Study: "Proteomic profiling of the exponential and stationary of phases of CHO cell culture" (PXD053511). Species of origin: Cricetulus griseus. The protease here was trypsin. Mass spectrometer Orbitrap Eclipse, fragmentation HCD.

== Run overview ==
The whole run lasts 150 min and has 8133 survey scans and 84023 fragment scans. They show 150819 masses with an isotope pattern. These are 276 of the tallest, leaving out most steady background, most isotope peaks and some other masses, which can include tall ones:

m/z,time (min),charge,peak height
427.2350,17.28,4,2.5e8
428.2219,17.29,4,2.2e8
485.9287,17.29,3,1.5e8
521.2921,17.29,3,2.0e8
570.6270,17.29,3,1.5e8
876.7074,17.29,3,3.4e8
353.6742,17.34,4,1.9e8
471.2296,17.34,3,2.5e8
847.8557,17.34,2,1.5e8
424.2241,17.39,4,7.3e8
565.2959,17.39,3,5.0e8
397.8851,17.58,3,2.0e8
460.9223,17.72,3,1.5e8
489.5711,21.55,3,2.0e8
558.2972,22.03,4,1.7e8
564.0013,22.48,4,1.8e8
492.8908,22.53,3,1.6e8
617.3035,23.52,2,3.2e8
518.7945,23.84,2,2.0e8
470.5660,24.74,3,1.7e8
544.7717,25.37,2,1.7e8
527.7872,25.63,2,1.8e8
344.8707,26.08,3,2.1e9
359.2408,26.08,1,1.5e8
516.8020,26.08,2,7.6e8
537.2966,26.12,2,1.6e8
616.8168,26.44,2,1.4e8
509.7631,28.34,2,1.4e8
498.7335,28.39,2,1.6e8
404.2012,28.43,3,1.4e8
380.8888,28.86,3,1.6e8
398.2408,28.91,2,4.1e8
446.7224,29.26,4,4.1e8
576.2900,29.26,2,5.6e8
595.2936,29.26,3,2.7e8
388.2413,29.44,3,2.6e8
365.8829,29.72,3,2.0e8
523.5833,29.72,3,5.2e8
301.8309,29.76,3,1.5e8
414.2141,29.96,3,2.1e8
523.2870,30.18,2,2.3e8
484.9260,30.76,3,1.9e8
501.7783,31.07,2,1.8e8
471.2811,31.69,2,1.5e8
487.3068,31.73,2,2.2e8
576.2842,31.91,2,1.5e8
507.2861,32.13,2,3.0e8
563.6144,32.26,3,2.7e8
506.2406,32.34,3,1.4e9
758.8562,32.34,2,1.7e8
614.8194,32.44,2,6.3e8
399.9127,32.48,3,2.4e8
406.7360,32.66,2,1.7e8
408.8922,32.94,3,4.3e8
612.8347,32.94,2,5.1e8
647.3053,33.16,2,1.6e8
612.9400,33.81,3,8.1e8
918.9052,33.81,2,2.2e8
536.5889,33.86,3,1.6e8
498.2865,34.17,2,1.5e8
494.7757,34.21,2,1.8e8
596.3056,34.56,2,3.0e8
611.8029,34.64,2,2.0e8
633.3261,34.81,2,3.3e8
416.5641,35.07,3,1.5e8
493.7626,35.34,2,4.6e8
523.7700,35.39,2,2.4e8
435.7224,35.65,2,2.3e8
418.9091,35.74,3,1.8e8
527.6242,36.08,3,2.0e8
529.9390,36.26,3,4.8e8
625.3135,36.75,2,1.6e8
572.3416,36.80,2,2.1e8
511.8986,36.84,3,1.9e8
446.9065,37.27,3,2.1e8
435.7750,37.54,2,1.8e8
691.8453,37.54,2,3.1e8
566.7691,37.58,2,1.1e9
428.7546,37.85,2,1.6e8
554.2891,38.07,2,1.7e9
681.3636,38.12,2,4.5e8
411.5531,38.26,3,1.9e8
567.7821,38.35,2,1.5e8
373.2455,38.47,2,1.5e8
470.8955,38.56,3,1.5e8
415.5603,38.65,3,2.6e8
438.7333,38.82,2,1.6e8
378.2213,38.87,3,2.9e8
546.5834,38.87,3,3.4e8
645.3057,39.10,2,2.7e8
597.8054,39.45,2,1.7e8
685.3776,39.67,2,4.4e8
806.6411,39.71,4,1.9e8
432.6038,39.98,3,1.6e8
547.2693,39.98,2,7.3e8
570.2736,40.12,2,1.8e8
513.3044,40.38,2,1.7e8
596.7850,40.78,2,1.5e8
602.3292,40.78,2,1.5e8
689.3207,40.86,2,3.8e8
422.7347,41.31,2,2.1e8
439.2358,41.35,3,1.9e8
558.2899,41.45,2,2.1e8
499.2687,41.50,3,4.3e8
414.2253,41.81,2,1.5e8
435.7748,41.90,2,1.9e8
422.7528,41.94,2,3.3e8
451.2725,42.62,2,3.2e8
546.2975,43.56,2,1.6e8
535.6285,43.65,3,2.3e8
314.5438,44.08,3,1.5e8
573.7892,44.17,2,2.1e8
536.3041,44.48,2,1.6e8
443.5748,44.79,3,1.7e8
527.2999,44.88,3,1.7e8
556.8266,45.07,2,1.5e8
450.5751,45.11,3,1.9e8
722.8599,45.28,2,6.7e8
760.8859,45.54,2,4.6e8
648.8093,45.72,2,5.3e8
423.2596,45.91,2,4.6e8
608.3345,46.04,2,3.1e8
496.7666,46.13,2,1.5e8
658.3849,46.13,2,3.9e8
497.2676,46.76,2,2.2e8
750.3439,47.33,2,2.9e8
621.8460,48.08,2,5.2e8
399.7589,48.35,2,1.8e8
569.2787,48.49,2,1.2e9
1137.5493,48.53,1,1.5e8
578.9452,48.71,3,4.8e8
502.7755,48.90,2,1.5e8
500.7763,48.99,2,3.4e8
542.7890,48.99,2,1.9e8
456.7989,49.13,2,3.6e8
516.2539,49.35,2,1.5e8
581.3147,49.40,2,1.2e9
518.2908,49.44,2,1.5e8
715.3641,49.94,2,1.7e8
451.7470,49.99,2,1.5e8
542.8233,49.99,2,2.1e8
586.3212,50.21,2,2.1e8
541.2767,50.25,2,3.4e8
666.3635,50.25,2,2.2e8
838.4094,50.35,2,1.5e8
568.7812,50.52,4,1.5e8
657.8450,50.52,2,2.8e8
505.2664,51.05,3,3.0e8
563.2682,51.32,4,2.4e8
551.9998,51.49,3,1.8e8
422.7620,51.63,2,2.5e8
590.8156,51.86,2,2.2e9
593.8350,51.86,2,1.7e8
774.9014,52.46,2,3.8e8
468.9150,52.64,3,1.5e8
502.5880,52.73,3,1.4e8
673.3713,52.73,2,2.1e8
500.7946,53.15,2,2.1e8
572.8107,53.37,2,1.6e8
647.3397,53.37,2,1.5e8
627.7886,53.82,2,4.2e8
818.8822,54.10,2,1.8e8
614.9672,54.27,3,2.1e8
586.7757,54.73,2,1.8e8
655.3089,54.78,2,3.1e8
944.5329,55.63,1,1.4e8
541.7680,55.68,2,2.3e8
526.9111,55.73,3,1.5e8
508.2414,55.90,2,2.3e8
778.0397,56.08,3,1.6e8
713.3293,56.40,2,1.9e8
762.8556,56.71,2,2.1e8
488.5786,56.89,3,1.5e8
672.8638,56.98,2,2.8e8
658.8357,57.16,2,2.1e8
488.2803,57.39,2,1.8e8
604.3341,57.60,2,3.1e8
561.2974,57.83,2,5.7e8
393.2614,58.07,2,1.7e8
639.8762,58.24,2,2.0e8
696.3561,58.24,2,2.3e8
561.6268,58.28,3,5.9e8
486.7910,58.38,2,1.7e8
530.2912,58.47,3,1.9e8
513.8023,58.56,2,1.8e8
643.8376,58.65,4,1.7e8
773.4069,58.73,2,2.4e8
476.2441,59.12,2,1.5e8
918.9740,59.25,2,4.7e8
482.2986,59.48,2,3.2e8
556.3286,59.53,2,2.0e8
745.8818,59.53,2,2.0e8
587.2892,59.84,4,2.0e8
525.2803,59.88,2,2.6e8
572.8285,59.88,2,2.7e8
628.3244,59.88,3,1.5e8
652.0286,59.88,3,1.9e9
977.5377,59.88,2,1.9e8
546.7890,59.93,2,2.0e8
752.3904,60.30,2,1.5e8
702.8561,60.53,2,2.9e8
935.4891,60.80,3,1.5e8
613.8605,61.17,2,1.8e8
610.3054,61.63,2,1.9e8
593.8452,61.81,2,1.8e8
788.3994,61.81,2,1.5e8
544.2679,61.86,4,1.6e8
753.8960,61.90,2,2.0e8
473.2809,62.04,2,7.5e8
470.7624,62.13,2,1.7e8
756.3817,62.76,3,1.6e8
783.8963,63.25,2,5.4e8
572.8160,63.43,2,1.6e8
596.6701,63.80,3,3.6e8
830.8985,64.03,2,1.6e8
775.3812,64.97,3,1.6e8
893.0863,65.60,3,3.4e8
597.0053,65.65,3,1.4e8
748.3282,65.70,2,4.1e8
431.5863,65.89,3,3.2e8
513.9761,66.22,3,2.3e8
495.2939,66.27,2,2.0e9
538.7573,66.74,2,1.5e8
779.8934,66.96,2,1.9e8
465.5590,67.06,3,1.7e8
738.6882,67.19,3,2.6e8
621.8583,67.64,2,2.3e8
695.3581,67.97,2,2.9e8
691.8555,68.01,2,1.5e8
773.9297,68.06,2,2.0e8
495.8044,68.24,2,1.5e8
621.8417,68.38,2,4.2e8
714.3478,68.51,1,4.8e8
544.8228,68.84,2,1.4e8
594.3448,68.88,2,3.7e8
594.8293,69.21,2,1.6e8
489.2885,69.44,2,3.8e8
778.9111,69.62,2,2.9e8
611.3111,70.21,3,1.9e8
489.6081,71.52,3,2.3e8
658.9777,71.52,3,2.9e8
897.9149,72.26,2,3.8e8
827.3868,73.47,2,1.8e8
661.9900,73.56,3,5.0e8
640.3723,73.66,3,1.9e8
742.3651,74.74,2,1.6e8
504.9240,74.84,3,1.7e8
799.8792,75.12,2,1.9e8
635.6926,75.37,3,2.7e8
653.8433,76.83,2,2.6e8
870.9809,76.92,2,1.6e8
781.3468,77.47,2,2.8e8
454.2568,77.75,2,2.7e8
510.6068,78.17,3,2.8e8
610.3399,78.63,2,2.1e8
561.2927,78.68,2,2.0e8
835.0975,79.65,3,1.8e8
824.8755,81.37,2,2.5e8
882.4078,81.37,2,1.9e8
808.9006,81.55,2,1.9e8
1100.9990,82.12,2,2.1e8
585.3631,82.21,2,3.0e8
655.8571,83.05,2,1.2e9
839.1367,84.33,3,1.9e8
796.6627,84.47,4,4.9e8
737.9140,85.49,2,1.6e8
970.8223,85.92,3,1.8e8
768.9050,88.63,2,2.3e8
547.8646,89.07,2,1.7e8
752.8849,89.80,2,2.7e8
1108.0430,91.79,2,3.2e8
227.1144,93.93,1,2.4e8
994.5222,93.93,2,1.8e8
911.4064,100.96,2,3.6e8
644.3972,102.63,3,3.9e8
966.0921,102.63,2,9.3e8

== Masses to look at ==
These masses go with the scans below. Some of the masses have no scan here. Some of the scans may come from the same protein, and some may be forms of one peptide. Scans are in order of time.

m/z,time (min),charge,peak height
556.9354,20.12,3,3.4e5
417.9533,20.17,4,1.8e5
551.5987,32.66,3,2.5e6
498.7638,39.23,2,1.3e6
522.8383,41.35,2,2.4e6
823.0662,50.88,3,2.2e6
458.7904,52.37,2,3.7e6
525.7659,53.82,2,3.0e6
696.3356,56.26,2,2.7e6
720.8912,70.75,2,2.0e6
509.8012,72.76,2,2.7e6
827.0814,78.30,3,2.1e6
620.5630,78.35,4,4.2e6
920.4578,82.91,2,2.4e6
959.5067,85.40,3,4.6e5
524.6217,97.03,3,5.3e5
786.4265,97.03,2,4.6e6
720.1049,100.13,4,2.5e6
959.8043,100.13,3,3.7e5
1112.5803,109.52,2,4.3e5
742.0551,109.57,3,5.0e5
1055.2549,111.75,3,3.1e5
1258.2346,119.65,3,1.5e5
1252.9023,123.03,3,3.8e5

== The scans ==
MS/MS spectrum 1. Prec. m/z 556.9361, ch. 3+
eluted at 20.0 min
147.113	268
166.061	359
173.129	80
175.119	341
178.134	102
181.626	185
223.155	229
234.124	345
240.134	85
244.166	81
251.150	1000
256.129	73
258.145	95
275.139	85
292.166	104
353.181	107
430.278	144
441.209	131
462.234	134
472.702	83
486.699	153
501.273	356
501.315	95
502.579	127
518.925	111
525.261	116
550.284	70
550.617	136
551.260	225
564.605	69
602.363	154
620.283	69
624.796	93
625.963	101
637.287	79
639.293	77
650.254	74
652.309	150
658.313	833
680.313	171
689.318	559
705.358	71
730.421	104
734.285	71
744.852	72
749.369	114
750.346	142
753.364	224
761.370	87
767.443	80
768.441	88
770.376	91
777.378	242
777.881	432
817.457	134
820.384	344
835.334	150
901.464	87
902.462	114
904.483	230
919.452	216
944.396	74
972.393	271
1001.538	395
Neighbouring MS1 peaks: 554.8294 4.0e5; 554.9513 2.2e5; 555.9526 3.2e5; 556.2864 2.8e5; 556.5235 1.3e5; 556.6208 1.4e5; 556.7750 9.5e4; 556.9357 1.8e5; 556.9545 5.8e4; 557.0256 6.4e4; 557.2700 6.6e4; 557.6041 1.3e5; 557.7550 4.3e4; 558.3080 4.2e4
Fragment ions: {"147.113": "y1", "462.234": "y3", "705.358": "y5", "353.181": "y5++", "820.384": "y6", "919.452": "y7", "624.796": "y10++", "689.318": "y11++", "753.364": "y12++", "502.579": "y12+++", "292.166": "b2", "750.346": "b6", "258.145": "y2-H2O", "680.313": "y11-H2O++", "744.852": "y12-NH3++", "275.139": "b2-NH3", "551.260": "parent-NH3+++"}
Shortlist:
- YKENSQVDDKWEK (0.99)

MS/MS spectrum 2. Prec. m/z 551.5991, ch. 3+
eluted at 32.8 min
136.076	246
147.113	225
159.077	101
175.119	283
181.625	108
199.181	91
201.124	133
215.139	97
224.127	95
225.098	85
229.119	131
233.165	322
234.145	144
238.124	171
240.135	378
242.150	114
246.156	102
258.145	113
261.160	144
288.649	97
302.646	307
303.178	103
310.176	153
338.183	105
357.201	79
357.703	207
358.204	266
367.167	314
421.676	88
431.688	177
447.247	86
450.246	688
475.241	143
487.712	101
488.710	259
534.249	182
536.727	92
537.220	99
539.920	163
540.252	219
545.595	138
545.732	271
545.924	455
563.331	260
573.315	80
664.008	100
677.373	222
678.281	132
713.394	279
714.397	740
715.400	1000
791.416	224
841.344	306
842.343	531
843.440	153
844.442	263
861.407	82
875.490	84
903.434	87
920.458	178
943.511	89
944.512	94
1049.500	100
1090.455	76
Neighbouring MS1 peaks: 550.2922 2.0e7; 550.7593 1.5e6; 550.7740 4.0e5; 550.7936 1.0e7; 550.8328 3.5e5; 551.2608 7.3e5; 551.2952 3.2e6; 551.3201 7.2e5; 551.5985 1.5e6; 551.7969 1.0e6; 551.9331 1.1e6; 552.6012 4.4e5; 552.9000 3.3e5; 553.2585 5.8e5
Fragment ions: {"175.119": "y1", "303.178": "y2", "450.246": "y3", "563.331": "y4", "677.373": "y5", "791.416": "y6", "920.458": "y7", "1049.500": "y8", "225.098": "b2", "338.183": "b3", "475.241": "b4", "238.124": "b4++", "302.646": "b5++", "367.167": "b6++", "431.688": "b7++", "488.710": "b8++", "1090.455": "b9", "545.732": "b9++", "903.434": "y7-NH3", "229.119": "b4-H2O++", "536.727": "b9-H2O++", "537.220": "b9-NH3++", "447.247": "a4", "545.595": "parent-H2O+++", "545.924": "parent-NH3+++"}
Shortlist:
- HSLHEEENNIFQR (0.99)

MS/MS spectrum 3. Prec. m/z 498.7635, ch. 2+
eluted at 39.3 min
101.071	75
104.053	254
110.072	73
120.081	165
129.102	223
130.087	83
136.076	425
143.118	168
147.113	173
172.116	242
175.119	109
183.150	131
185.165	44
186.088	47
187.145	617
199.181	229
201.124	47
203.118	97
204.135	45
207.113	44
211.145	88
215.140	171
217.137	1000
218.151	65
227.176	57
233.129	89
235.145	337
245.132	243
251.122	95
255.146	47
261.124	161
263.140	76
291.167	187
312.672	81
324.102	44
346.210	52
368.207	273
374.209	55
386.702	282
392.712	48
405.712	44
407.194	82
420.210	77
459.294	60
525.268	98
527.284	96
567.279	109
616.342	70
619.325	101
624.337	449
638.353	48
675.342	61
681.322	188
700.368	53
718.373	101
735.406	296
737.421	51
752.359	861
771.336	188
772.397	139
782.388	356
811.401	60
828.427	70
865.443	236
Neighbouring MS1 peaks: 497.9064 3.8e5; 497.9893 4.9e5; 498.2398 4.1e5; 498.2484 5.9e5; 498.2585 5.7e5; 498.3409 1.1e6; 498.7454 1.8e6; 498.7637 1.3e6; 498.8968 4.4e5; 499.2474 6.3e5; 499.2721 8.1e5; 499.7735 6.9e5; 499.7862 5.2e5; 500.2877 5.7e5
Fragment ions: {"147.113": "y1", "346.210": "y3", "459.294": "y4", "619.325": "y5", "782.388": "y6", "215.140": "b2", "129.102": "y1-H2O", "130.087": "y1-NH3", "187.145": "a2", "101.071": "imm. Q", "136.076": "imm. Y"}
Shortlist:
- TLYC[Carbamidomethyl]LAQK (0.98)

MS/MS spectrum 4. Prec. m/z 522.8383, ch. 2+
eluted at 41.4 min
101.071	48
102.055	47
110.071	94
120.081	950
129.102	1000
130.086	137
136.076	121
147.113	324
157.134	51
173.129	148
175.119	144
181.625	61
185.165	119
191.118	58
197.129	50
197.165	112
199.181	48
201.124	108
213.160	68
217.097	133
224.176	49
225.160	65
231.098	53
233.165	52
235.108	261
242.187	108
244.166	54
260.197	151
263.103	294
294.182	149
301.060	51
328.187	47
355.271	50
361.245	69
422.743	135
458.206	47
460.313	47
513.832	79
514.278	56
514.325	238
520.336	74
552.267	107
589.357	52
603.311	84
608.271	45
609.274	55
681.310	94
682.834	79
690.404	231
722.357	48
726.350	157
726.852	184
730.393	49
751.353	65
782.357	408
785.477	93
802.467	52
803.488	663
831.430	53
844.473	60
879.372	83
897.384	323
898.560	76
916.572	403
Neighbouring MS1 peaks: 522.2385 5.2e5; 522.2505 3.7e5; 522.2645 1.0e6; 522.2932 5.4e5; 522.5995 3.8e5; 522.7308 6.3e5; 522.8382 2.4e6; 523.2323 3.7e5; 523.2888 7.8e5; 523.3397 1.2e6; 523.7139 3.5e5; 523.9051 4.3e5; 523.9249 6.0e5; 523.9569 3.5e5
Fragment ions: {"147.113": "y1", "260.197": "y2", "361.245": "y3", "460.313": "y4", "589.357": "y5", "690.404": "y6", "803.488": "y7", "916.572": "y8", "242.187": "b2", "355.271": "b3", "785.477": "b7", "898.560": "b8", "129.102": "y1-H2O", "130.086": "y1-NH3", "224.176": "b2-H2O", "225.160": "b2-NH3", "513.832": "parent-H2O++", "514.325": "parent-NH3++", "102.055": "imm. E"}
Shortlist:
- KLLTEVTLK (0.99)

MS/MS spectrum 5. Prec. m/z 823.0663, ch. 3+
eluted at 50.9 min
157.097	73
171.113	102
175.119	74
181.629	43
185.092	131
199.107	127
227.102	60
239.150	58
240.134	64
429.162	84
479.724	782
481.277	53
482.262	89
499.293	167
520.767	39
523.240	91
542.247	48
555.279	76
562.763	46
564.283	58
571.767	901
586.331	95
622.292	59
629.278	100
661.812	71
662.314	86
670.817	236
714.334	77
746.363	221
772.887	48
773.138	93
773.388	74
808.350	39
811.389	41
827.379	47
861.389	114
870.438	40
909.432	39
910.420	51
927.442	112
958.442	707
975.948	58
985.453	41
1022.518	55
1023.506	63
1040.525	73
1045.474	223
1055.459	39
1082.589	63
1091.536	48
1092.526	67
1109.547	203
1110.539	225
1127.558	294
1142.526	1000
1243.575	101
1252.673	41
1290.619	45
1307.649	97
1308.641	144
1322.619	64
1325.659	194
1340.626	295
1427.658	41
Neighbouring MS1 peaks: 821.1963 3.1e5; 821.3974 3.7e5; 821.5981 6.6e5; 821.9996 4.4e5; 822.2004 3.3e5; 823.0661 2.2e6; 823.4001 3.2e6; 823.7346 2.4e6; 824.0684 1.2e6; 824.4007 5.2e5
Fragment ions: {"175.119": "y1", "586.331": "y5", "746.363": "y6", "861.389": "y7", "958.442": "y8", "479.724": "y8++", "1045.474": "y9", "523.240": "y9++", "1142.526": "y10", "571.767": "y10++", "1243.575": "y11", "622.292": "y11++", "1340.626": "y12", "670.817": "y12++", "1427.658": "y13", "714.334": "y13++", "927.442": "b8", "1040.525": "b9", "520.767": "b9++", "1127.558": "b10", "564.283": "b10++", "1325.659": "b12", "562.763": "y10-H2O++", "1322.619": "y12-H2O", "661.812": "y12-H2O++", "239.150": "b2-H2O", "240.134": "b2-NH3", "481.277": "b4-H2O", "482.262": "b4-NH3", "909.432": "b8-H2O", "910.420": "b8-NH3", "1022.518": "b9-H2O", "1023.506": "b9-NH3", "1109.547": "b10-H2O", "1110.539": "b10-NH3", "555.279": "b10-H2O++", "1307.649": "b12-H2O", "1308.641": "b12-NH3", "975.948": "b18-H2O++", "157.097": "int. SP-CO", "171.113": "int. PT-CO", "185.092": "int. SP", "199.107": "int. PT", "227.102": "int. EP", "429.162": "int. PESD", "542.247": "int. PESDL", "629.278": "int. PESDLS", "662.314": "y12-H2O++ isotope"}
Shortlist:
- QKLEPESDLSPTPSPDC[Carbamidomethyl]SPNLR (0.99)

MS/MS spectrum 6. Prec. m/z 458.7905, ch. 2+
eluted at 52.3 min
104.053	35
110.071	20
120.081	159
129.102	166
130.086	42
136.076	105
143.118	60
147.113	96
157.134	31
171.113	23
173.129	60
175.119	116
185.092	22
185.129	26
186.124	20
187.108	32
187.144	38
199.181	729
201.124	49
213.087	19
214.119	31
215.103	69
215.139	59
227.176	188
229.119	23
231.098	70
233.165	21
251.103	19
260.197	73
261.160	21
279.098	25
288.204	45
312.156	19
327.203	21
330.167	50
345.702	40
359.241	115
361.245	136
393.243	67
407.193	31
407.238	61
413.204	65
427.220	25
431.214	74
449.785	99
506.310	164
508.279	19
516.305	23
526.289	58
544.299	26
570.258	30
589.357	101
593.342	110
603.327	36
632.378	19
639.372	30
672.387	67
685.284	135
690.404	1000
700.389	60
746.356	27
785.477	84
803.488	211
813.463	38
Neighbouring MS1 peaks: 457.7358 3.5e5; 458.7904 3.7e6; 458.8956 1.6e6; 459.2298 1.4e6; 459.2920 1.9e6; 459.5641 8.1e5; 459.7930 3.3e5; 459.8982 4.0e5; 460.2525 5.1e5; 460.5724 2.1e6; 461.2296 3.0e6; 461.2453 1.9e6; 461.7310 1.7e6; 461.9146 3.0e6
Relative to scan 4, the neutral mass is about 128.10 Da lighter. The peaks in common include that scan's y1, y2, y3, y5, y6 and y7. Shifted by that mass: that scan's b3 to 227.176 (b2 here).
Fragment ions: {"147.113": "y1", "260.197": "y2", "361.245": "y3", "589.357": "y5", "690.404": "y6", "345.702": "y6++", "803.488": "y7", "227.176": "b2", "129.102": "y1-H2O", "130.086": "y1-NH3", "672.387": "y6-H2O", "785.477": "y7-H2O", "393.243": "y7-H2O++", "639.372": "b6-H2O", "199.181": "a2", "449.785": "parent-H2O++", "173.129": "int. VT-CO", "187.144": "int. LT-CO", "201.124": "int. VT", "213.087": "int. TE-H2O", "215.139": "int. LT", "229.119": "int. EV", "231.098": "int. TE", "312.156": "int. TEV-H2O", "330.167": "int. TEV", "431.214": "int. TEVT"}
Shortlist:
- LLTEVTLK (0.99)
Probably mixed in: KYDYDPSFAIR [z=3] - y1 175.119, y2 288.204, y3 359.241, b3 407.193, y4 506.310, b4 570.258, y5 593.342, b5 685.284

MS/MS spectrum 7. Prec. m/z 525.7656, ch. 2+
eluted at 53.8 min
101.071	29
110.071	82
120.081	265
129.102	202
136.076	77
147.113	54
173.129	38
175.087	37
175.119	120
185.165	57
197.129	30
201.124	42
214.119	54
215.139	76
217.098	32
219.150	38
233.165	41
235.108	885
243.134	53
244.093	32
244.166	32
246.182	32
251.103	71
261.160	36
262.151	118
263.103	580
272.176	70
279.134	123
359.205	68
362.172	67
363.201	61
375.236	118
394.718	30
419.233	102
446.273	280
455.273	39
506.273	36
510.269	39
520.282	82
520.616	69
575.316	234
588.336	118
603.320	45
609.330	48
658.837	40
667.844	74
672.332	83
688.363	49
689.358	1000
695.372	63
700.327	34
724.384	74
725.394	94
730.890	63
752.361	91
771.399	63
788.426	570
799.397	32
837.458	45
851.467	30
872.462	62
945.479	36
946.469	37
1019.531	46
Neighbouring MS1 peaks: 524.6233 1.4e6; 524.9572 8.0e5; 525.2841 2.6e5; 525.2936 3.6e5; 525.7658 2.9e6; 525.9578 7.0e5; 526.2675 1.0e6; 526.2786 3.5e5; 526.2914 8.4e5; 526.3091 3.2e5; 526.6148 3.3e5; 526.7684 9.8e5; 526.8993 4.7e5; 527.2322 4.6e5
Fragment ions: {"175.119": "y1", "262.151": "y2", "375.236": "y3", "446.273": "y4", "575.316": "y5", "689.358": "y6", "788.426": "y7", "394.718": "y7++", "263.103": "b2", "362.172": "b3", "672.332": "y6-NH3", "771.399": "y7-NH3", "235.108": "a2", "173.129": "int. IS-CO", "201.124": "int. IS", "214.119": "int. VN", "244.093": "int. NE", "120.081": "imm. F"}
Shortlist:
- DFVNEAISR (0.99)

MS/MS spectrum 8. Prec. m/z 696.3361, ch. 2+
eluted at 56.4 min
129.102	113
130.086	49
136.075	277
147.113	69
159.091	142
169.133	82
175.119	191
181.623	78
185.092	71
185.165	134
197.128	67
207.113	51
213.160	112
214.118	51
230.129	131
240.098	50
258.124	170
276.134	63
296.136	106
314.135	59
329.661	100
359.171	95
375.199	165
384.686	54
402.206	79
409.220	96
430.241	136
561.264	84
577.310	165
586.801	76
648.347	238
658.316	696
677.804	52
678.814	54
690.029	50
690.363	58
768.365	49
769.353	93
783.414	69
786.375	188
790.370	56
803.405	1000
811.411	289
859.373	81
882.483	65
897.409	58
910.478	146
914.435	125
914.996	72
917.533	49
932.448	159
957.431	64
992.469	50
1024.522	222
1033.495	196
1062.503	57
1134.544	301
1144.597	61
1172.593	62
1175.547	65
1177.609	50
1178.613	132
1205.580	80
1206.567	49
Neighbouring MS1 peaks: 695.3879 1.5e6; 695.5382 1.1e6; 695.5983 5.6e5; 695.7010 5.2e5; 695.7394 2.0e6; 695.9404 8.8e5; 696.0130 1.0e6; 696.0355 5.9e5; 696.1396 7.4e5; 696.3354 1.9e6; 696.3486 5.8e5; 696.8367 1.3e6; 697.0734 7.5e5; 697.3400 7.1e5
Fragment ions: {"175.119": "y1", "430.241": "y4", "577.310": "y5", "803.405": "y7", "402.206": "y7++", "932.448": "y8", "1033.495": "y9", "1134.544": "y10", "1205.580": "y11", "258.124": "b2", "359.171": "b3", "786.375": "y7-NH3", "914.435": "y8-H2O", "230.129": "a2", "159.091": "imm. W"}
Shortlist:
- WATTEPEFPASR (0.99)
Probably mixed in: RSLGYAYVNFQQPADAER [z=3] - y3 375.199, y5 561.264, b6 648.347, y6 658.316, b7 811.411, b8 910.478, b9 1024.522, y10 1175.547

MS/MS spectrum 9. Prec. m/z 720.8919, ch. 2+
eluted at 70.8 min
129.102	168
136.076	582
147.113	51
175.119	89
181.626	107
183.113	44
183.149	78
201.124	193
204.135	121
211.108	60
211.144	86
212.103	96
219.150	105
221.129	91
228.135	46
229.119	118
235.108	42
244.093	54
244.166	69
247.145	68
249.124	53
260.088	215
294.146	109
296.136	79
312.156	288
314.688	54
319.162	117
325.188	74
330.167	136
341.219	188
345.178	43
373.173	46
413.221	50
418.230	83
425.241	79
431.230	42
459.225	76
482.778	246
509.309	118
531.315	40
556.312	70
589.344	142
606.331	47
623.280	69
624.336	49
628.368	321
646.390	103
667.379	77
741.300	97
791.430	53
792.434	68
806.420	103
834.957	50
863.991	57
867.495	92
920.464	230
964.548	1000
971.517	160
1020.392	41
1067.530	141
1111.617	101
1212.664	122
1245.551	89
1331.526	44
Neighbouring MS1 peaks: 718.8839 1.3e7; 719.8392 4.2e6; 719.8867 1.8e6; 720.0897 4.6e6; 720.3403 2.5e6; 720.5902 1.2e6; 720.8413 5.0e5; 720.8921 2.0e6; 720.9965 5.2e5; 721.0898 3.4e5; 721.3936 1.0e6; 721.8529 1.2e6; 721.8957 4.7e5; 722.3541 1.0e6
Fragment ions: {"147.113": "y1", "244.166": "y2", "341.219": "y3", "509.309": "y5", "667.379": "y7", "867.495": "y9", "964.548": "y10", "482.778": "y10++", "1111.617": "y11", "556.312": "y11++", "1212.664": "y12", "229.119": "b2", "330.167": "b3", "129.102": "y1-H2O", "325.188": "y7-H2O++", "211.108": "b2-H2O", "312.156": "b3-H2O", "459.225": "b4-H2O", "201.124": "a2", "221.129": "int. TF-CO", "249.124": "int. TF"}
Shortlist:
- EVTFPSLSAPAPPK (0.99)
Probably mixed in: GTHMENAYDFYKPNLSSEYPLVDGK [z=4] - y2 204.135, b3 296.136, y3 319.162, y4 418.230, y5 531.315, y6 628.368, b7 741.300, y7 791.430

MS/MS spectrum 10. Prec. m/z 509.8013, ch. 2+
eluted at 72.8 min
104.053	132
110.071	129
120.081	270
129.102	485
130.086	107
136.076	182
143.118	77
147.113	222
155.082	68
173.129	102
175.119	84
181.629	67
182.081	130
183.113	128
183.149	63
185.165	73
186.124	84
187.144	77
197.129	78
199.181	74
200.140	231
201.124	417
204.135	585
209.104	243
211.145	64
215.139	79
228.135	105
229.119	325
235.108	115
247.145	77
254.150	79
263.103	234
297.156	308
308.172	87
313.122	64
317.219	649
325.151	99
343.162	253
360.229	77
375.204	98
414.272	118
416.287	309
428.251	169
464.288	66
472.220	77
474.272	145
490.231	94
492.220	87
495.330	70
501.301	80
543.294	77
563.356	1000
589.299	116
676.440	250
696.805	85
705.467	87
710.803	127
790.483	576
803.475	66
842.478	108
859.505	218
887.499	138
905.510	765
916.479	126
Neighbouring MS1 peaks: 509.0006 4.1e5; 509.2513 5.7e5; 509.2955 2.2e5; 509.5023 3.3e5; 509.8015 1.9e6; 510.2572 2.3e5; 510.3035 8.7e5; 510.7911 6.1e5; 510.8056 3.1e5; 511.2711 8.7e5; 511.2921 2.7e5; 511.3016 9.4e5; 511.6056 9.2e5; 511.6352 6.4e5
Fragment ions: {"147.113": "y1", "204.135": "y2", "317.219": "y3", "416.287": "y4", "563.356": "y5", "905.510": "y8", "129.102": "y1-H2O", "130.086": "y1-NH3", "186.124": "y2-H2O", "887.499": "y8-H2O", "185.165": "a2", "343.162": "int. VQD", "360.229": "int. FVL", "490.231": "int. VQDF", "120.081": "imm. F"}
Shortlist:
- LVQDFVLGK (0.99)

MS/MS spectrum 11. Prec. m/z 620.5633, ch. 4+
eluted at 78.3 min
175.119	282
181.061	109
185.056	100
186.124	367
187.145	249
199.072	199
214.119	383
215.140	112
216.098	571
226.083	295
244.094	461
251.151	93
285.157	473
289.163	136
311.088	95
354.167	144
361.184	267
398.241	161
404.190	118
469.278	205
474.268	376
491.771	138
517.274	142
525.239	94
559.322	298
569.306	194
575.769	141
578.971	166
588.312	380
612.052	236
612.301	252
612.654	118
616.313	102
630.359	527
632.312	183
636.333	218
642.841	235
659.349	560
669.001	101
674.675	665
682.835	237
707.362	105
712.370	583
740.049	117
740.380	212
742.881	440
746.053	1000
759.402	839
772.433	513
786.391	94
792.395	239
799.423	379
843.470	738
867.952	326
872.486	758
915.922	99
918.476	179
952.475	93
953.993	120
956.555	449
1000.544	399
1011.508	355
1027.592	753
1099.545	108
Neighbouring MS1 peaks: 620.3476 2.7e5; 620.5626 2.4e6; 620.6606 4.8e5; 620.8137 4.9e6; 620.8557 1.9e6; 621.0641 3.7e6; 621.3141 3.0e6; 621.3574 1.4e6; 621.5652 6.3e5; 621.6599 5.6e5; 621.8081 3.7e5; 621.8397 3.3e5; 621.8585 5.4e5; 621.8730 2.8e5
Fragment ions: {"175.119": "y1", "361.184": "y3", "474.268": "y4", "630.359": "y6", "759.402": "y7", "872.486": "y8", "1000.544": "y9", "569.306": "y10++", "642.841": "y11++", "707.362": "y12++", "742.881": "y13++", "799.423": "y14++", "867.952": "y15++", "578.971": "y15+++", "918.476": "y16++", "612.654": "y16+++", "953.993": "y17++", "636.333": "y17+++", "1011.508": "y18++", "674.675": "y18+++", "712.370": "y19+++", "746.053": "y20+++", "244.094": "b2", "491.771": "y9-H2O++", "226.083": "b2-H2O", "216.098": "a2", "187.145": "int. TL-CO", "215.140": "int. TL", "251.151": "int. HL"}
Shortlist:
- NETLDATHLAEFHQIEGVIADR (0.99)
Probably mixed in: NVALALAALDGGR [z=2] - b2 214.119, b3 285.157, y3 289.163, b4 398.241, y4 404.190, b5 469.278, y5 517.274, y6 588.312, y7 659.349, y8 772.433, y9 843.470, y10 956.555, y11 1027.592

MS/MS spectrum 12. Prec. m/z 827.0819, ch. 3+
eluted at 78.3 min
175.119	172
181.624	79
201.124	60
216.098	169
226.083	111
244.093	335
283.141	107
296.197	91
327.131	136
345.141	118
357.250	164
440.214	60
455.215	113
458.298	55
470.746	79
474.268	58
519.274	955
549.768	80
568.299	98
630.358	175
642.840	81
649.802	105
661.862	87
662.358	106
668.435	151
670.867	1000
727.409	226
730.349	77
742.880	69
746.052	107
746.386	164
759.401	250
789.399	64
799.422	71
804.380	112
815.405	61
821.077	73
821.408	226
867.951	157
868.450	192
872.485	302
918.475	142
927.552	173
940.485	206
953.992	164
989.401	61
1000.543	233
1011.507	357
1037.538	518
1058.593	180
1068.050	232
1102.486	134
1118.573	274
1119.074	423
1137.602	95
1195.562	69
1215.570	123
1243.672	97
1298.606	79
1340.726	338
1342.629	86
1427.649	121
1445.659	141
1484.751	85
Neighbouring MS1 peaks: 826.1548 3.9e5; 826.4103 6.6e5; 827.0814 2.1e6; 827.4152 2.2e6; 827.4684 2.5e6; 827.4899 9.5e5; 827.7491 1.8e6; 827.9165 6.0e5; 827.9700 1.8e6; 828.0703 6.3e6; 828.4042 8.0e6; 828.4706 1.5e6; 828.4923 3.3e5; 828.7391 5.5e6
Same neutral mass as scan 11, in a different charge state and at about the same time. Shared peaks include scan 11's y11++, y13++, y14++, y15++, y16++, y17++, y18++ and y20+++.
Fragment ions: {"175.119": "y1", "474.268": "y4", "630.358": "y6", "759.401": "y7", "872.485": "y8", "1000.543": "y9", "1137.602": "y10", "642.840": "y11++", "1484.751": "y13", "742.880": "y13++", "799.422": "y14++", "867.951": "y15++", "918.475": "y16++", "953.992": "y17++", "1011.507": "y18++", "1068.050": "y19++", "1118.573": "y20++", "746.052": "y20+++", "244.093": "b2", "345.141": "b3", "1195.562": "b11", "1342.629": "b12", "804.380": "b14++", "226.083": "b2-H2O", "327.131": "b3-H2O", "440.214": "b4-H2O", "216.098": "a2", "821.077": "parent-H2O+++", "821.408": "parent-NH3+++", "746.386": "y20+++ isotope", "868.450": "y15++ isotope", "1119.074": "y20++ isotope"}
Shortlist:
- NETLDATHLAEFHQIEGVIADR (0.99)
Probably mixed in: ISLPGQMTGTPITPLK [z=2] - b2 201.124, y3 357.250, y4 458.298, y6 668.435, y9 927.552, y10 1058.593, y12 1243.672, y13 1340.726

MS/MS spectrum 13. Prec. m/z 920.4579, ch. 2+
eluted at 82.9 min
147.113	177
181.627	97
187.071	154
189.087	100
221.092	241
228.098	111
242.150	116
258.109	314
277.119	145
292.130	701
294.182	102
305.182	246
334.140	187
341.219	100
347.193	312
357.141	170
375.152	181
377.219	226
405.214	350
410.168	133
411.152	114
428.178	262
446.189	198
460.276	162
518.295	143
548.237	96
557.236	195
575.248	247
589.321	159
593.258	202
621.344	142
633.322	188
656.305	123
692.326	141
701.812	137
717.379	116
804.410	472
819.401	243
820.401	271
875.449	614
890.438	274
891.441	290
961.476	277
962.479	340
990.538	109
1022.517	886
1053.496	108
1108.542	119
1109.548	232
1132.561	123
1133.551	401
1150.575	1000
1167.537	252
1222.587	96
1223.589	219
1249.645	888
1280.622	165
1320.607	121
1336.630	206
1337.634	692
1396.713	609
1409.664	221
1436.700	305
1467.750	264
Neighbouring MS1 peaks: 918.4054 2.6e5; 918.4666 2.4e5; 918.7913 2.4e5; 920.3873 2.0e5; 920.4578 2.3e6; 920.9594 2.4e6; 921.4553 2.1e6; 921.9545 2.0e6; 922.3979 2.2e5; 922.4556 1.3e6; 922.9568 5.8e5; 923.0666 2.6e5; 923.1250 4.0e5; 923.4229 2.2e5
Fragment ions: {"147.113": "y1", "305.182": "y3", "518.295": "y5", "633.322": "y6", "819.401": "y7", "890.438": "y8", "961.476": "y9", "1108.542": "y10", "1222.587": "y11", "1336.630": "y12", "221.092": "b2", "292.130": "b3", "405.214": "b4", "377.219": "a4", "891.441": "y8 isotope"}
Shortlist:
- YGALVNNFAAWDNVSAK (0.99)
Probably mixed in: STGEAFVQFASQEIAEK [z=2] - b2 189.087, y3 347.193, b4 375.152, b5 446.189, y4 460.276, y5 589.321, b6 593.258, b7 692.326, y6 717.379, y7 804.410, y8 875.449, y9 1022.517, y10 1150.575, y11 1249.645, y12 1396.713, y13 1467.750

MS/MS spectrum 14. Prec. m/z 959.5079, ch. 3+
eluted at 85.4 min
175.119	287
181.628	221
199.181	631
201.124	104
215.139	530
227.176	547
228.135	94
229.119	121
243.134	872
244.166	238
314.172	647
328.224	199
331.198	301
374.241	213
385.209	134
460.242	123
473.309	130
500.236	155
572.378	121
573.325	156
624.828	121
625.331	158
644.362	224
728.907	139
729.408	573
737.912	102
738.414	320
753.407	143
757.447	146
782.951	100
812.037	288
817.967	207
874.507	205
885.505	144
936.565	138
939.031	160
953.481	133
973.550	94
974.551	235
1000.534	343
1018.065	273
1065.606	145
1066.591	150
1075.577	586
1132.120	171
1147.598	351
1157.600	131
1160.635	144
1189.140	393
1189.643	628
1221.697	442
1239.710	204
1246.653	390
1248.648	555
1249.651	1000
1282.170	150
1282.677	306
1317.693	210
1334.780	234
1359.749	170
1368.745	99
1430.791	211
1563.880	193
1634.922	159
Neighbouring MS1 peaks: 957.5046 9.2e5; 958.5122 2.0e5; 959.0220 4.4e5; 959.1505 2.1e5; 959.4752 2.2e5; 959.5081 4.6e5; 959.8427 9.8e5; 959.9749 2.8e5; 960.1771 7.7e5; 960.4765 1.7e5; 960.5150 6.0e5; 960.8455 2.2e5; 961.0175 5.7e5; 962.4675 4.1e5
Fragment ions: {"374.241": "y4", "473.309": "y5", "572.378": "y6", "936.565": "y9", "1065.606": "y10", "1221.697": "y12", "1334.780": "y13", "1563.880": "y15", "1634.922": "y16", "817.967": "y16++", "874.507": "y17++", "939.031": "y18++", "974.551": "y19++", "1018.065": "y20++", "1075.577": "y21++", "1132.120": "y22++", "1160.635": "y23++", "1189.140": "y24++", "1246.653": "y25++", "1282.170": "y26++", "1317.693": "y27++", "243.134": "b2", "314.172": "b3", "385.209": "b4", "500.236": "b5", "215.139": "a2", "201.124": "int. LD-CO", "228.135": "int. QV", "229.119": "int. LD", "1189.643": "y24++ isotope", "1282.677": "y26++ isotope"}
Shortlist:
- LEAADGGLDSAELATQLGVEHQVVVGAVK (0.99)

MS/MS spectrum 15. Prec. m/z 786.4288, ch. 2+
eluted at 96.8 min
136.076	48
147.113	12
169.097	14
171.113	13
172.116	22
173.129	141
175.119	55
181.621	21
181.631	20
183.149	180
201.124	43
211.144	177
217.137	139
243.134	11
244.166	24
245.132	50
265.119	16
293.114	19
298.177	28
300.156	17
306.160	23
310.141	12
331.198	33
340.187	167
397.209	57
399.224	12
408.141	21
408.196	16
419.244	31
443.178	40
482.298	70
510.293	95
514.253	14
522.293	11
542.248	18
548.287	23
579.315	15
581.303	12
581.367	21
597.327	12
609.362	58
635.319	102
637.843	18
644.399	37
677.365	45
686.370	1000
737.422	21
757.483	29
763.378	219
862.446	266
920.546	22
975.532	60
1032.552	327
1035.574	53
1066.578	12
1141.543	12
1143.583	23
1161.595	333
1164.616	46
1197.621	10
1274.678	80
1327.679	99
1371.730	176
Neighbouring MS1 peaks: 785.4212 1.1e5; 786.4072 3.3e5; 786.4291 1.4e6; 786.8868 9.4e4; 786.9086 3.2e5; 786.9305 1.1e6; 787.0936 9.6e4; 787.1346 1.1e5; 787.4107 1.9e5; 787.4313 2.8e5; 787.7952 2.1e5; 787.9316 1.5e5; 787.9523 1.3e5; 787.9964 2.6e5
Fragment ions: {"175.119": "y1", "306.160": "y2", "419.244": "y3", "548.287": "y4", "635.319": "y5", "763.378": "y6", "862.446": "y7", "975.532": "y8", "1032.552": "y9", "1161.595": "y10", "581.303": "y10++", "1274.678": "y11", "637.843": "y11++", "1371.730": "y12", "686.370": "y12++", "201.124": "b2", "298.177": "b3", "597.327": "b6", "1143.583": "y10-H2O", "677.365": "y12-H2O++", "522.293": "b5-H2O", "579.315": "b6-H2O", "173.129": "a2", "171.113": "int. GL", "183.149": "int. IP-CO", "211.144": "int. IP", "243.134": "int. LE", "300.156": "int. LEG", "340.187": "int. PLE", "397.209": "int. PLEG", "399.224": "int. EGLV", "510.293": "int. PLEGL", "609.362": "int. PLEGLV"}
Shortlist:
- SIPLEGLVQSELMR (0.99)
Probably mixed in: MIYEDYISILSPK [z=2] - y1 147.113, y2 244.166, b2 245.132, y3 331.198, b3 408.196, y6 644.399, y7 757.483, y8 920.546, y9 1035.574, y10 1164.616, y11 1327.679

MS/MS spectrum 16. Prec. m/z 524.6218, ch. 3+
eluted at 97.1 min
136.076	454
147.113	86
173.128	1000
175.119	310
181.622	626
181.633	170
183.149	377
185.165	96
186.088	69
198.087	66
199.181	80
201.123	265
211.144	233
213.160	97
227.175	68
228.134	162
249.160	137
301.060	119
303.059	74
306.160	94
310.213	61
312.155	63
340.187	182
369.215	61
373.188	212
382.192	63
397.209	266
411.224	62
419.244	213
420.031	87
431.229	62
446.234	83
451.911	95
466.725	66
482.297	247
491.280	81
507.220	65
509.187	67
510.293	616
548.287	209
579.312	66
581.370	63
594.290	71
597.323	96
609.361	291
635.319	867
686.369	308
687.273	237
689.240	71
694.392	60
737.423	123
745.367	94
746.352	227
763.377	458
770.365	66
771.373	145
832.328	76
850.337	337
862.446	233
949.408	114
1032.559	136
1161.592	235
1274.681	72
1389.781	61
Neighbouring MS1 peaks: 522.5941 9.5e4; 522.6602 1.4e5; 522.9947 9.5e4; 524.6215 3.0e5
Same neutral mass as scan 15, at another charge and at about the same time. The peaks in common include that scan's y4, y5, y6, y7, y9, y10, y11 and y12++.
Fragment ions: {"175.119": "y1", "306.160": "y2", "419.244": "y3", "548.287": "y4", "635.319": "y5", "763.377": "y6", "382.192": "y6++", "862.446": "y7", "1032.559": "y9", "1161.592": "y10", "1274.681": "y11", "686.369": "y12++", "201.123": "b2", "597.323": "b6", "745.367": "y6-H2O", "746.352": "y6-NH3", "373.188": "y6-H2O++", "579.312": "b6-H2O", "173.128": "a2", "183.149": "int. IP-CO", "185.165": "int. LV-CO", "211.144": "int. IP", "213.160": "int. LV", "228.134": "int. VQ", "340.187": "int. PLE", "397.209": "int. PLEG", "510.293": "int. PLEGL", "609.361": "int. PLEGLV"}
Shortlist:
- SIPLEGLVQSELMR (0.99)

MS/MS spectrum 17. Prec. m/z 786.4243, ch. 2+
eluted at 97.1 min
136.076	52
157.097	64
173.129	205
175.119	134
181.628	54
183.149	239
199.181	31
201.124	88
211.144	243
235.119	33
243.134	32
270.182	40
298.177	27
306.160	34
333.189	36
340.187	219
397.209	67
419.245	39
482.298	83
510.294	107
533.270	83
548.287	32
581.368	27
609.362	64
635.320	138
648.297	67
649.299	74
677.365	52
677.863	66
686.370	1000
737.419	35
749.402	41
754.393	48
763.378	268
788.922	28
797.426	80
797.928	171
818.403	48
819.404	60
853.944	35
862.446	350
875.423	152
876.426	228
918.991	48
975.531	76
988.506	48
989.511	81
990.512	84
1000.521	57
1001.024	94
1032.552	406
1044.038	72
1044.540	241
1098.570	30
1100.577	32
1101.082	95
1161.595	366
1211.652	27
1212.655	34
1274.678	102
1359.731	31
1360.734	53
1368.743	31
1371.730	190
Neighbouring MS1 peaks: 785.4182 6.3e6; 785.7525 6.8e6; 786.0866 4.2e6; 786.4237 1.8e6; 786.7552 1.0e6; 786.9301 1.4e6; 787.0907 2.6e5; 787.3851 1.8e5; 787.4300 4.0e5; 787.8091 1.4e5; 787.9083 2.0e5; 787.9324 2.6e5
Same precursor as scan 15 and at about the same time. Shared peaks include scan 15's y6, y7, y8, y9, y10, y11, y12 and y12++.
Fragment ions: {"175.119": "y1", "306.160": "y2", "419.245": "y3", "548.287": "y4", "635.320": "y5", "763.378": "y6", "862.446": "y7", "975.531": "y8", "1032.552": "y9", "1161.595": "y10", "1274.678": "y11", "1371.730": "y12", "686.370": "y12++", "201.124": "b2", "298.177": "b3", "677.365": "y12-H2O++", "677.863": "y12-NH3++", "173.129": "a2", "270.182": "a3", "183.149": "int. IP-CO", "211.144": "int. IP", "243.134": "int. LE", "340.187": "int. PLE", "397.209": "int. PLEG", "510.294": "int. PLEGL", "609.362": "int. PLEGLV"}
Shortlist:
- SIPLEGLVQSELMR (0.90)

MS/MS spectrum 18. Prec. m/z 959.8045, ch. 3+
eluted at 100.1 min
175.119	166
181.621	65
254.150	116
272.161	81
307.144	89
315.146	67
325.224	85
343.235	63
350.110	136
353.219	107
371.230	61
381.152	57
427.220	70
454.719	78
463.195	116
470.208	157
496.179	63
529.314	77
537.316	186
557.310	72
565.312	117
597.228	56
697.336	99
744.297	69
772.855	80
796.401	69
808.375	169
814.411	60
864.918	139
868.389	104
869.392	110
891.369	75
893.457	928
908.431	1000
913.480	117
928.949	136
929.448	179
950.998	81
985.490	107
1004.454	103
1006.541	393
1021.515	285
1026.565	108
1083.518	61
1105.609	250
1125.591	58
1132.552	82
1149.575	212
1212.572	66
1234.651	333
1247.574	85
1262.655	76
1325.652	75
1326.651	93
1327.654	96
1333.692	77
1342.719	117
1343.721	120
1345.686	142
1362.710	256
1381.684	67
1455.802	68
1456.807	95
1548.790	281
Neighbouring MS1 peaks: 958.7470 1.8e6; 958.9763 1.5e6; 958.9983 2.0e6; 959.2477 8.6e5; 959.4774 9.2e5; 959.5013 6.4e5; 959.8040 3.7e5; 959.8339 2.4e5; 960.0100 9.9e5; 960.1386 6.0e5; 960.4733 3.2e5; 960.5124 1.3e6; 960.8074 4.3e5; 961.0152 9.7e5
Fragment ions: {"175.119": "y1", "565.312": "y4", "908.431": "y7", "454.719": "y7++", "1021.515": "y8", "1149.575": "y9", "1262.655": "y10", "1333.692": "y11", "1381.684": "y23++", "381.152": "b3", "496.179": "b4", "597.228": "b5", "744.297": "b6", "891.369": "b7", "1004.454": "b8", "1132.552": "b9", "1247.574": "b10", "772.855": "b13++", "808.375": "b14++", "864.918": "b15++", "928.949": "b16++", "985.490": "b17++", "929.448": "b16++ isotope"}
Shortlist:
- DQHDTFFLKDPAEALQLPMDYVQR (0.99)
Probably mixed in: LGTVWQEVLPVNIYC[Carbamidomethyl]K [z=2] - b3 272.161, y2 307.144, b4 371.230, y3 470.208, b5 557.310, y5 697.336, y6 796.401, b7 814.411, y7 893.457, b8 913.480, y8 1006.541, b9 1026.565, y9 1105.609, y10 1234.651, y11 1362.710, y12 1548.790

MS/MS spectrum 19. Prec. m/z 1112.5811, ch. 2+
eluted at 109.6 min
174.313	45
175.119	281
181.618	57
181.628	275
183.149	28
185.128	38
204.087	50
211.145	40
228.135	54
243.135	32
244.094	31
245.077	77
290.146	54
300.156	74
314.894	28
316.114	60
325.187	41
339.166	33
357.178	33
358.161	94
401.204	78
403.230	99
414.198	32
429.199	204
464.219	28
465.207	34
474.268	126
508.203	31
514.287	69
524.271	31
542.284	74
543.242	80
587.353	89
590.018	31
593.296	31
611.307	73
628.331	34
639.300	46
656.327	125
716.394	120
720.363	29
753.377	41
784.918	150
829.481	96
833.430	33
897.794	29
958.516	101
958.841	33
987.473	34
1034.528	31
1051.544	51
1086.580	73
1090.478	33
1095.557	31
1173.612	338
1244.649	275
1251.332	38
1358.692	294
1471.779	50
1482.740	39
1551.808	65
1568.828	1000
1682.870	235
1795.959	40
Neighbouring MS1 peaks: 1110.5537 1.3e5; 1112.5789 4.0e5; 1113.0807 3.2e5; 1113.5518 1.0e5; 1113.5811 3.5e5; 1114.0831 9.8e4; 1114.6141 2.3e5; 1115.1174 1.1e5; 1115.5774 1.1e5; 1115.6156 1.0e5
Fragment ions: {"175.119": "y1", "290.146": "y2", "403.230": "y3", "474.268": "y4", "587.353": "y5", "716.394": "y6", "829.481": "y7", "958.516": "y8", "1086.580": "y9", "1173.612": "y10", "1244.649": "y11", "1358.692": "y12", "1471.779": "y13", "1568.828": "y14", "784.918": "y14++", "1682.870": "y15", "1795.959": "y16", "185.128": "b2", "300.156": "b3", "429.199": "b4", "542.284": "b5", "656.327": "b6", "753.377": "b7", "1051.544": "b10", "1551.808": "y14-NH3", "833.430": "y15-NH3++", "524.271": "b5-H2O", "639.300": "b6-NH3", "401.204": "a4", "514.287": "a5", "628.331": "a6", "183.149": "int. PL-CO", "211.145": "int. PL", "228.135": "int. LN", "243.135": "int. EL", "245.077": "int. DE", "316.114": "int. ADE", "325.187": "int. LNP", "339.166": "int. ELN-H2O", "357.178": "int. ELN", "358.161": "int. DEL"}
Shortlist:
- LADELNPLNASQEIELALDR (0.99)

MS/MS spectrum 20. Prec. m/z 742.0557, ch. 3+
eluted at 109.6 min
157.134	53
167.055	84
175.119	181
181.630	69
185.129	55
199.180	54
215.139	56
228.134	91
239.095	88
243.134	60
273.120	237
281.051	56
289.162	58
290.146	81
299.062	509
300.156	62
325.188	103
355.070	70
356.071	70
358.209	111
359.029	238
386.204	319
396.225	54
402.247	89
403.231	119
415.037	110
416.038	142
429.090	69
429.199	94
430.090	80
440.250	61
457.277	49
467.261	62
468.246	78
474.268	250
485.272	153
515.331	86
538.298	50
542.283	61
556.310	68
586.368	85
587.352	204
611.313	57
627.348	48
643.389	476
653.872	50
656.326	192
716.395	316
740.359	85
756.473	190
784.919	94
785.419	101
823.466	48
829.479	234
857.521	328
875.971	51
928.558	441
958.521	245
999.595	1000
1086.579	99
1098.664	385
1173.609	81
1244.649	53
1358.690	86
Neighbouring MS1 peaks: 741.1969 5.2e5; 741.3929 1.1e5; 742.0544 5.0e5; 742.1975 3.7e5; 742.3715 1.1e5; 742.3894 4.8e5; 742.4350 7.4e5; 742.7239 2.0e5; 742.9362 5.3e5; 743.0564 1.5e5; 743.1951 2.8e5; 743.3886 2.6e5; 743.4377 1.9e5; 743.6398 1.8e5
Same neutral mass as scan 19, at another charge and at about the same time. Shared peaks include that scan's y6, y7, y8, y9, y10, y11, y12 and y14++.
Fragment ions: {"175.119": "y1", "290.146": "y2", "403.231": "y3", "474.268": "y4", "587.352": "y5", "716.395": "y6", "829.479": "y7", "958.521": "y8", "1086.579": "y9", "1173.609": "y10", "1244.649": "y11", "1358.690": "y12", "784.919": "y14++", "185.129": "b2", "300.156": "b3", "429.199": "b4", "542.283": "b5", "656.326": "b6", "273.120": "y2-NH3", "386.204": "y3-NH3", "157.134": "a2", "325.188": "int. LNP", "396.225": "int. PLNA", "611.313": "int. PLNASQ", "785.419": "y14++ isotope"}
Shortlist:
- LADELNPLNASQEIELALDR (0.99)
Probably mixed in: SANLVAATLGAILNR [z=2] - y2 289.162, y3 402.247, b5 485.272, y4 515.331, b6 556.310, y5 586.368, b7 627.348, y6 643.389, y7 756.473, y8 857.521, y9 928.558, y10 999.595, y11 1098.664

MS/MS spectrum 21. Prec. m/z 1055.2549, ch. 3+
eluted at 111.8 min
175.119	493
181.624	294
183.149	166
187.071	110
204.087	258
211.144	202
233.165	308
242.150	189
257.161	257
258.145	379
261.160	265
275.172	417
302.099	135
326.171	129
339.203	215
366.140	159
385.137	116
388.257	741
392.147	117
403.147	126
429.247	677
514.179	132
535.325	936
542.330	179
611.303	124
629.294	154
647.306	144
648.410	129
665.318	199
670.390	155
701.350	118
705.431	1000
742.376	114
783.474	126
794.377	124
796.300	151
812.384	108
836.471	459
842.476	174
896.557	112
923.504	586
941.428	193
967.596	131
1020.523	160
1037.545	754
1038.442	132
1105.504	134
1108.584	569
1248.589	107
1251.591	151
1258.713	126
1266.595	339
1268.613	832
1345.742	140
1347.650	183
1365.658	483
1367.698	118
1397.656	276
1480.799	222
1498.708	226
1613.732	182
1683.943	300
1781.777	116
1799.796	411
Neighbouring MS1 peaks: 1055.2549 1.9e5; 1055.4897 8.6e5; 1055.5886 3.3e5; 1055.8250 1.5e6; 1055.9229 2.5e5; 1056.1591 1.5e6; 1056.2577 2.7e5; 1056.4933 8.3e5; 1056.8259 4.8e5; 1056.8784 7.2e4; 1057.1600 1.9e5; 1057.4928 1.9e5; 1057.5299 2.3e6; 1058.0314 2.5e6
Fragment ions: {"275.172": "y2", "429.247": "y4", "542.330": "y5", "670.390": "y6", "783.474": "y7", "896.557": "y8", "967.596": "y9", "1258.713": "y12", "1345.742": "y13", "1683.943": "y16", "842.476": "y16++", "742.376": "b8", "1480.799": "b16", "257.161": "y2-H2O", "258.145": "y2-NH3"}
Shortlist:
- ITPSTGGQPVGTASLIPLQSGSFALLQLPGQK (0.90)
Probably mixed in: LFSTSEFEDPLVGEDTEC[Carbamidomethyl]ANSMGLFLQK [z=3] - b2 261.160, y3 388.257, y4 535.325, y5 648.410, b6 665.318, y6 705.431, b7 812.384, y7 836.471, y8 923.504, b8 941.428, y9 1037.545, y10 1108.584, b11 1266.595, y11 1268.613, b12 1365.658, y12 1397.656, y13 1498.708, y14 1613.732, y16 1799.796

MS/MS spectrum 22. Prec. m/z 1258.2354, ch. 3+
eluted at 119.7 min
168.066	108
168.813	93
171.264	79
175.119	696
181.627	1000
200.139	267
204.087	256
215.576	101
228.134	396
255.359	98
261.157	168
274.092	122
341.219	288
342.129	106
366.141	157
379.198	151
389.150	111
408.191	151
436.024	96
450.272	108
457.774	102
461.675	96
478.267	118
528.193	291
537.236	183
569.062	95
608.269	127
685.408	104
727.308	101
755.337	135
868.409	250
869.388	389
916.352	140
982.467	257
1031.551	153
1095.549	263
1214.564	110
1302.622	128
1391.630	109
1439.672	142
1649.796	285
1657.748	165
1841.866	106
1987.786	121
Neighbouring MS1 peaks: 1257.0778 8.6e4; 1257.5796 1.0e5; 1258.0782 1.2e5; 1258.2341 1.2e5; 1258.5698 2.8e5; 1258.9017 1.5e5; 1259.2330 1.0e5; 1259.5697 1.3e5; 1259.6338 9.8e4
Fragment ions: {"261.157": "y2", "408.191": "y3", "537.236": "y4", "608.269": "y5", "755.337": "y6", "869.388": "y7", "982.467": "y8", "1095.549": "y9", "228.134": "b2", "341.219": "b3", "868.409": "b8", "1031.551": "y9-CH4SO", "1439.672": "y12-NH3", "1657.748": "y14-NH3", "200.139": "a2", "342.129": "int. PDE", "528.193": "int. PDEGE"}
Shortlist:
- NILPDEGEPADEETTGDISDSMDFVLLNFAEM[Oxidation]NK (0.90)

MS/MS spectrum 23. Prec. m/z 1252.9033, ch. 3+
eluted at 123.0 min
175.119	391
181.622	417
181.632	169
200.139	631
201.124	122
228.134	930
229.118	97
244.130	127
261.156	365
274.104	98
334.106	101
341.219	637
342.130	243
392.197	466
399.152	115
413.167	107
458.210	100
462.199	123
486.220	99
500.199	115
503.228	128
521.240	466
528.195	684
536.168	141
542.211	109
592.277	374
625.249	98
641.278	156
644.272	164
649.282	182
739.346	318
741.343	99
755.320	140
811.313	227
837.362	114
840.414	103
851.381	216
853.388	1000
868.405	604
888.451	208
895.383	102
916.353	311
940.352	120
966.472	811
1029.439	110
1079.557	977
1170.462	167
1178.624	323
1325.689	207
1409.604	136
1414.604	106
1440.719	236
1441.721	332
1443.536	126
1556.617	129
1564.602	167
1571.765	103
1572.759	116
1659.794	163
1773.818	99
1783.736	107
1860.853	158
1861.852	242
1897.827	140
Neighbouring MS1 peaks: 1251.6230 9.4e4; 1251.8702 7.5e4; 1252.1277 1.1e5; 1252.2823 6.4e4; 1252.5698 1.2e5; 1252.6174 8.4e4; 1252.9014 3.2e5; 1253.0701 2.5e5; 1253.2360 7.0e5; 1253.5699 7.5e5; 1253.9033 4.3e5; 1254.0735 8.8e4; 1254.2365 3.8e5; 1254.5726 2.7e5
Compared with scan 22, the neutral mass is about 16.00 Da lighter. The peaks in common include that scan's b2, b3, b8 and y2. Shifted by that mass: that scan's y3 to 392.197, y4 to 521.240, y5 to 592.277, y6 to 739.346, y7 to 853.388.
Fragment ions: {"261.156": "y2", "392.197": "y3", "521.240": "y4", "592.277": "y5", "739.346": "y6", "853.388": "y7", "966.472": "y8", "1079.557": "y9", "1178.624": "y10", "1325.689": "y11", "1440.719": "y12", "1571.765": "y13", "1773.818": "y15", "1860.853": "y16", "228.134": "b2", "341.219": "b3", "868.405": "b8", "1409.604": "b13", "1783.736": "b17", "244.130": "y2-NH3", "503.228": "y4-H2O", "851.381": "b8-NH3", "200.139": "a2", "840.414": "a8", "201.124": "int. IS", "229.118": "int. DI", "274.104": "int. TGD", "334.106": "int. DSM", "342.130": "int. PDE", "399.152": "int. PDEG", "413.167": "int. EGEP", "462.199": "int. NFAE", "528.195": "int. PDEGE", "542.211": "int. PADEE", "625.249": "int. PDEGEP", "1441.721": "y12 isotope", "1572.759": "y13 isotope", "1861.852": "y16 isotope"}
Shortlist:
- NILPDEGEPADEETTGDISDSMDFVLLNFAEMNK (0.99)

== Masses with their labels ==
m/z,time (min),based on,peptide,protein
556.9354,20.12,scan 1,YKENSQVDDKWEK,Vps35
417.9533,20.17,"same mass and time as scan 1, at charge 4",YKENSQVDDKWEK,Vps35
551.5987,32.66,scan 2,HSLHEEENNIFQR,Nsun4
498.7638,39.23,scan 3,TLYC[Carbamidomethyl]LAQK,Farsa
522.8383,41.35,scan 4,KLLTEVTLK,Farsa
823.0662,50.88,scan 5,QKLEPESDLSPTPSPDC[Carbamidomethyl]SPNLR,Nsun4
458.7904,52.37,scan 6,LLTEVTLK,Farsa
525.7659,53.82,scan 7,DFVNEAISR,Nsun4
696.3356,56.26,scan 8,WATTEPEFPASR,Nsun4
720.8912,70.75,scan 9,EVTFPSLSAPAPPK,Rpl23a
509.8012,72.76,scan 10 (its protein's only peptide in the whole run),LVQDFVLGK,Uncharacterized protein (G3HXD0) (rests on one peptide)
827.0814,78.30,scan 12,NETLDATHLAEFHQIEGVIADR,Farsa
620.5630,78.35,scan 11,NETLDATHLAEFHQIEGVIADR,Farsa
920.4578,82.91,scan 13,YGALVNNFAAWDNVSAK,Nsun4
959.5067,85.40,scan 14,LEAADGGLDSAELATQLGVEHQVVVGAVK,Farsa
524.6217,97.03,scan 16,SIPLEGLVQSELMR,Farsa
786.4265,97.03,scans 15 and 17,SIPLEGLVQSELMR,Farsa
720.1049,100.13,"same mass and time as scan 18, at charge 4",DQHDTFFLKDPAEALQLPMDYVQR,Farsa
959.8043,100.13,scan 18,DQHDTFFLKDPAEALQLPMDYVQR,Farsa
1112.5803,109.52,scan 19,LADELNPLNASQEIELALDR,Ints15
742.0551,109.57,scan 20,LADELNPLNASQEIELALDR,Ints15
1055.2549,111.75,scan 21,ITPSTGGQPVGTASLIPLQSGSFALLQLPGQK,MAX gene-associated protein (G3H0Z4)
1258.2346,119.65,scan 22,NILPDEGEPADEETTGDISDSMDFVLLNFAEM[Oxidation]NK,Vps35
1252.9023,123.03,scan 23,NILPDEGEPADEETTGDISDSMDFVLLNFAEMNK,Vps35

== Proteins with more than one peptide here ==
- Scans 1, 22 and 23: 2 peptides of Vacuolar protein sorting-associated protein 35 (Vps35, A0A3L7HZ98). These scans cover residues 159-192 and 543-555 of its 796 residues.
- Scans 2, 5, 7, 8 and 13: 5 peptides of 5-cytosine rRNA methyltransferase NSUN4 (Nsun4, G3GYM9). These scans cover residues 31-42, 73-89, 97-127 and 260-272 of its 381 residues.
- Scans 3, 4, 6, 11, 12, 14, 15, 16, 17 and 18: 7 peptides of Phenylalanine--tRNA ligase alpha subunit (Farsa, G3HCX7). These scans cover residues 14-42, 83-96, 163-171, 272-295, 335-342 and 359-380 of its 508 residues.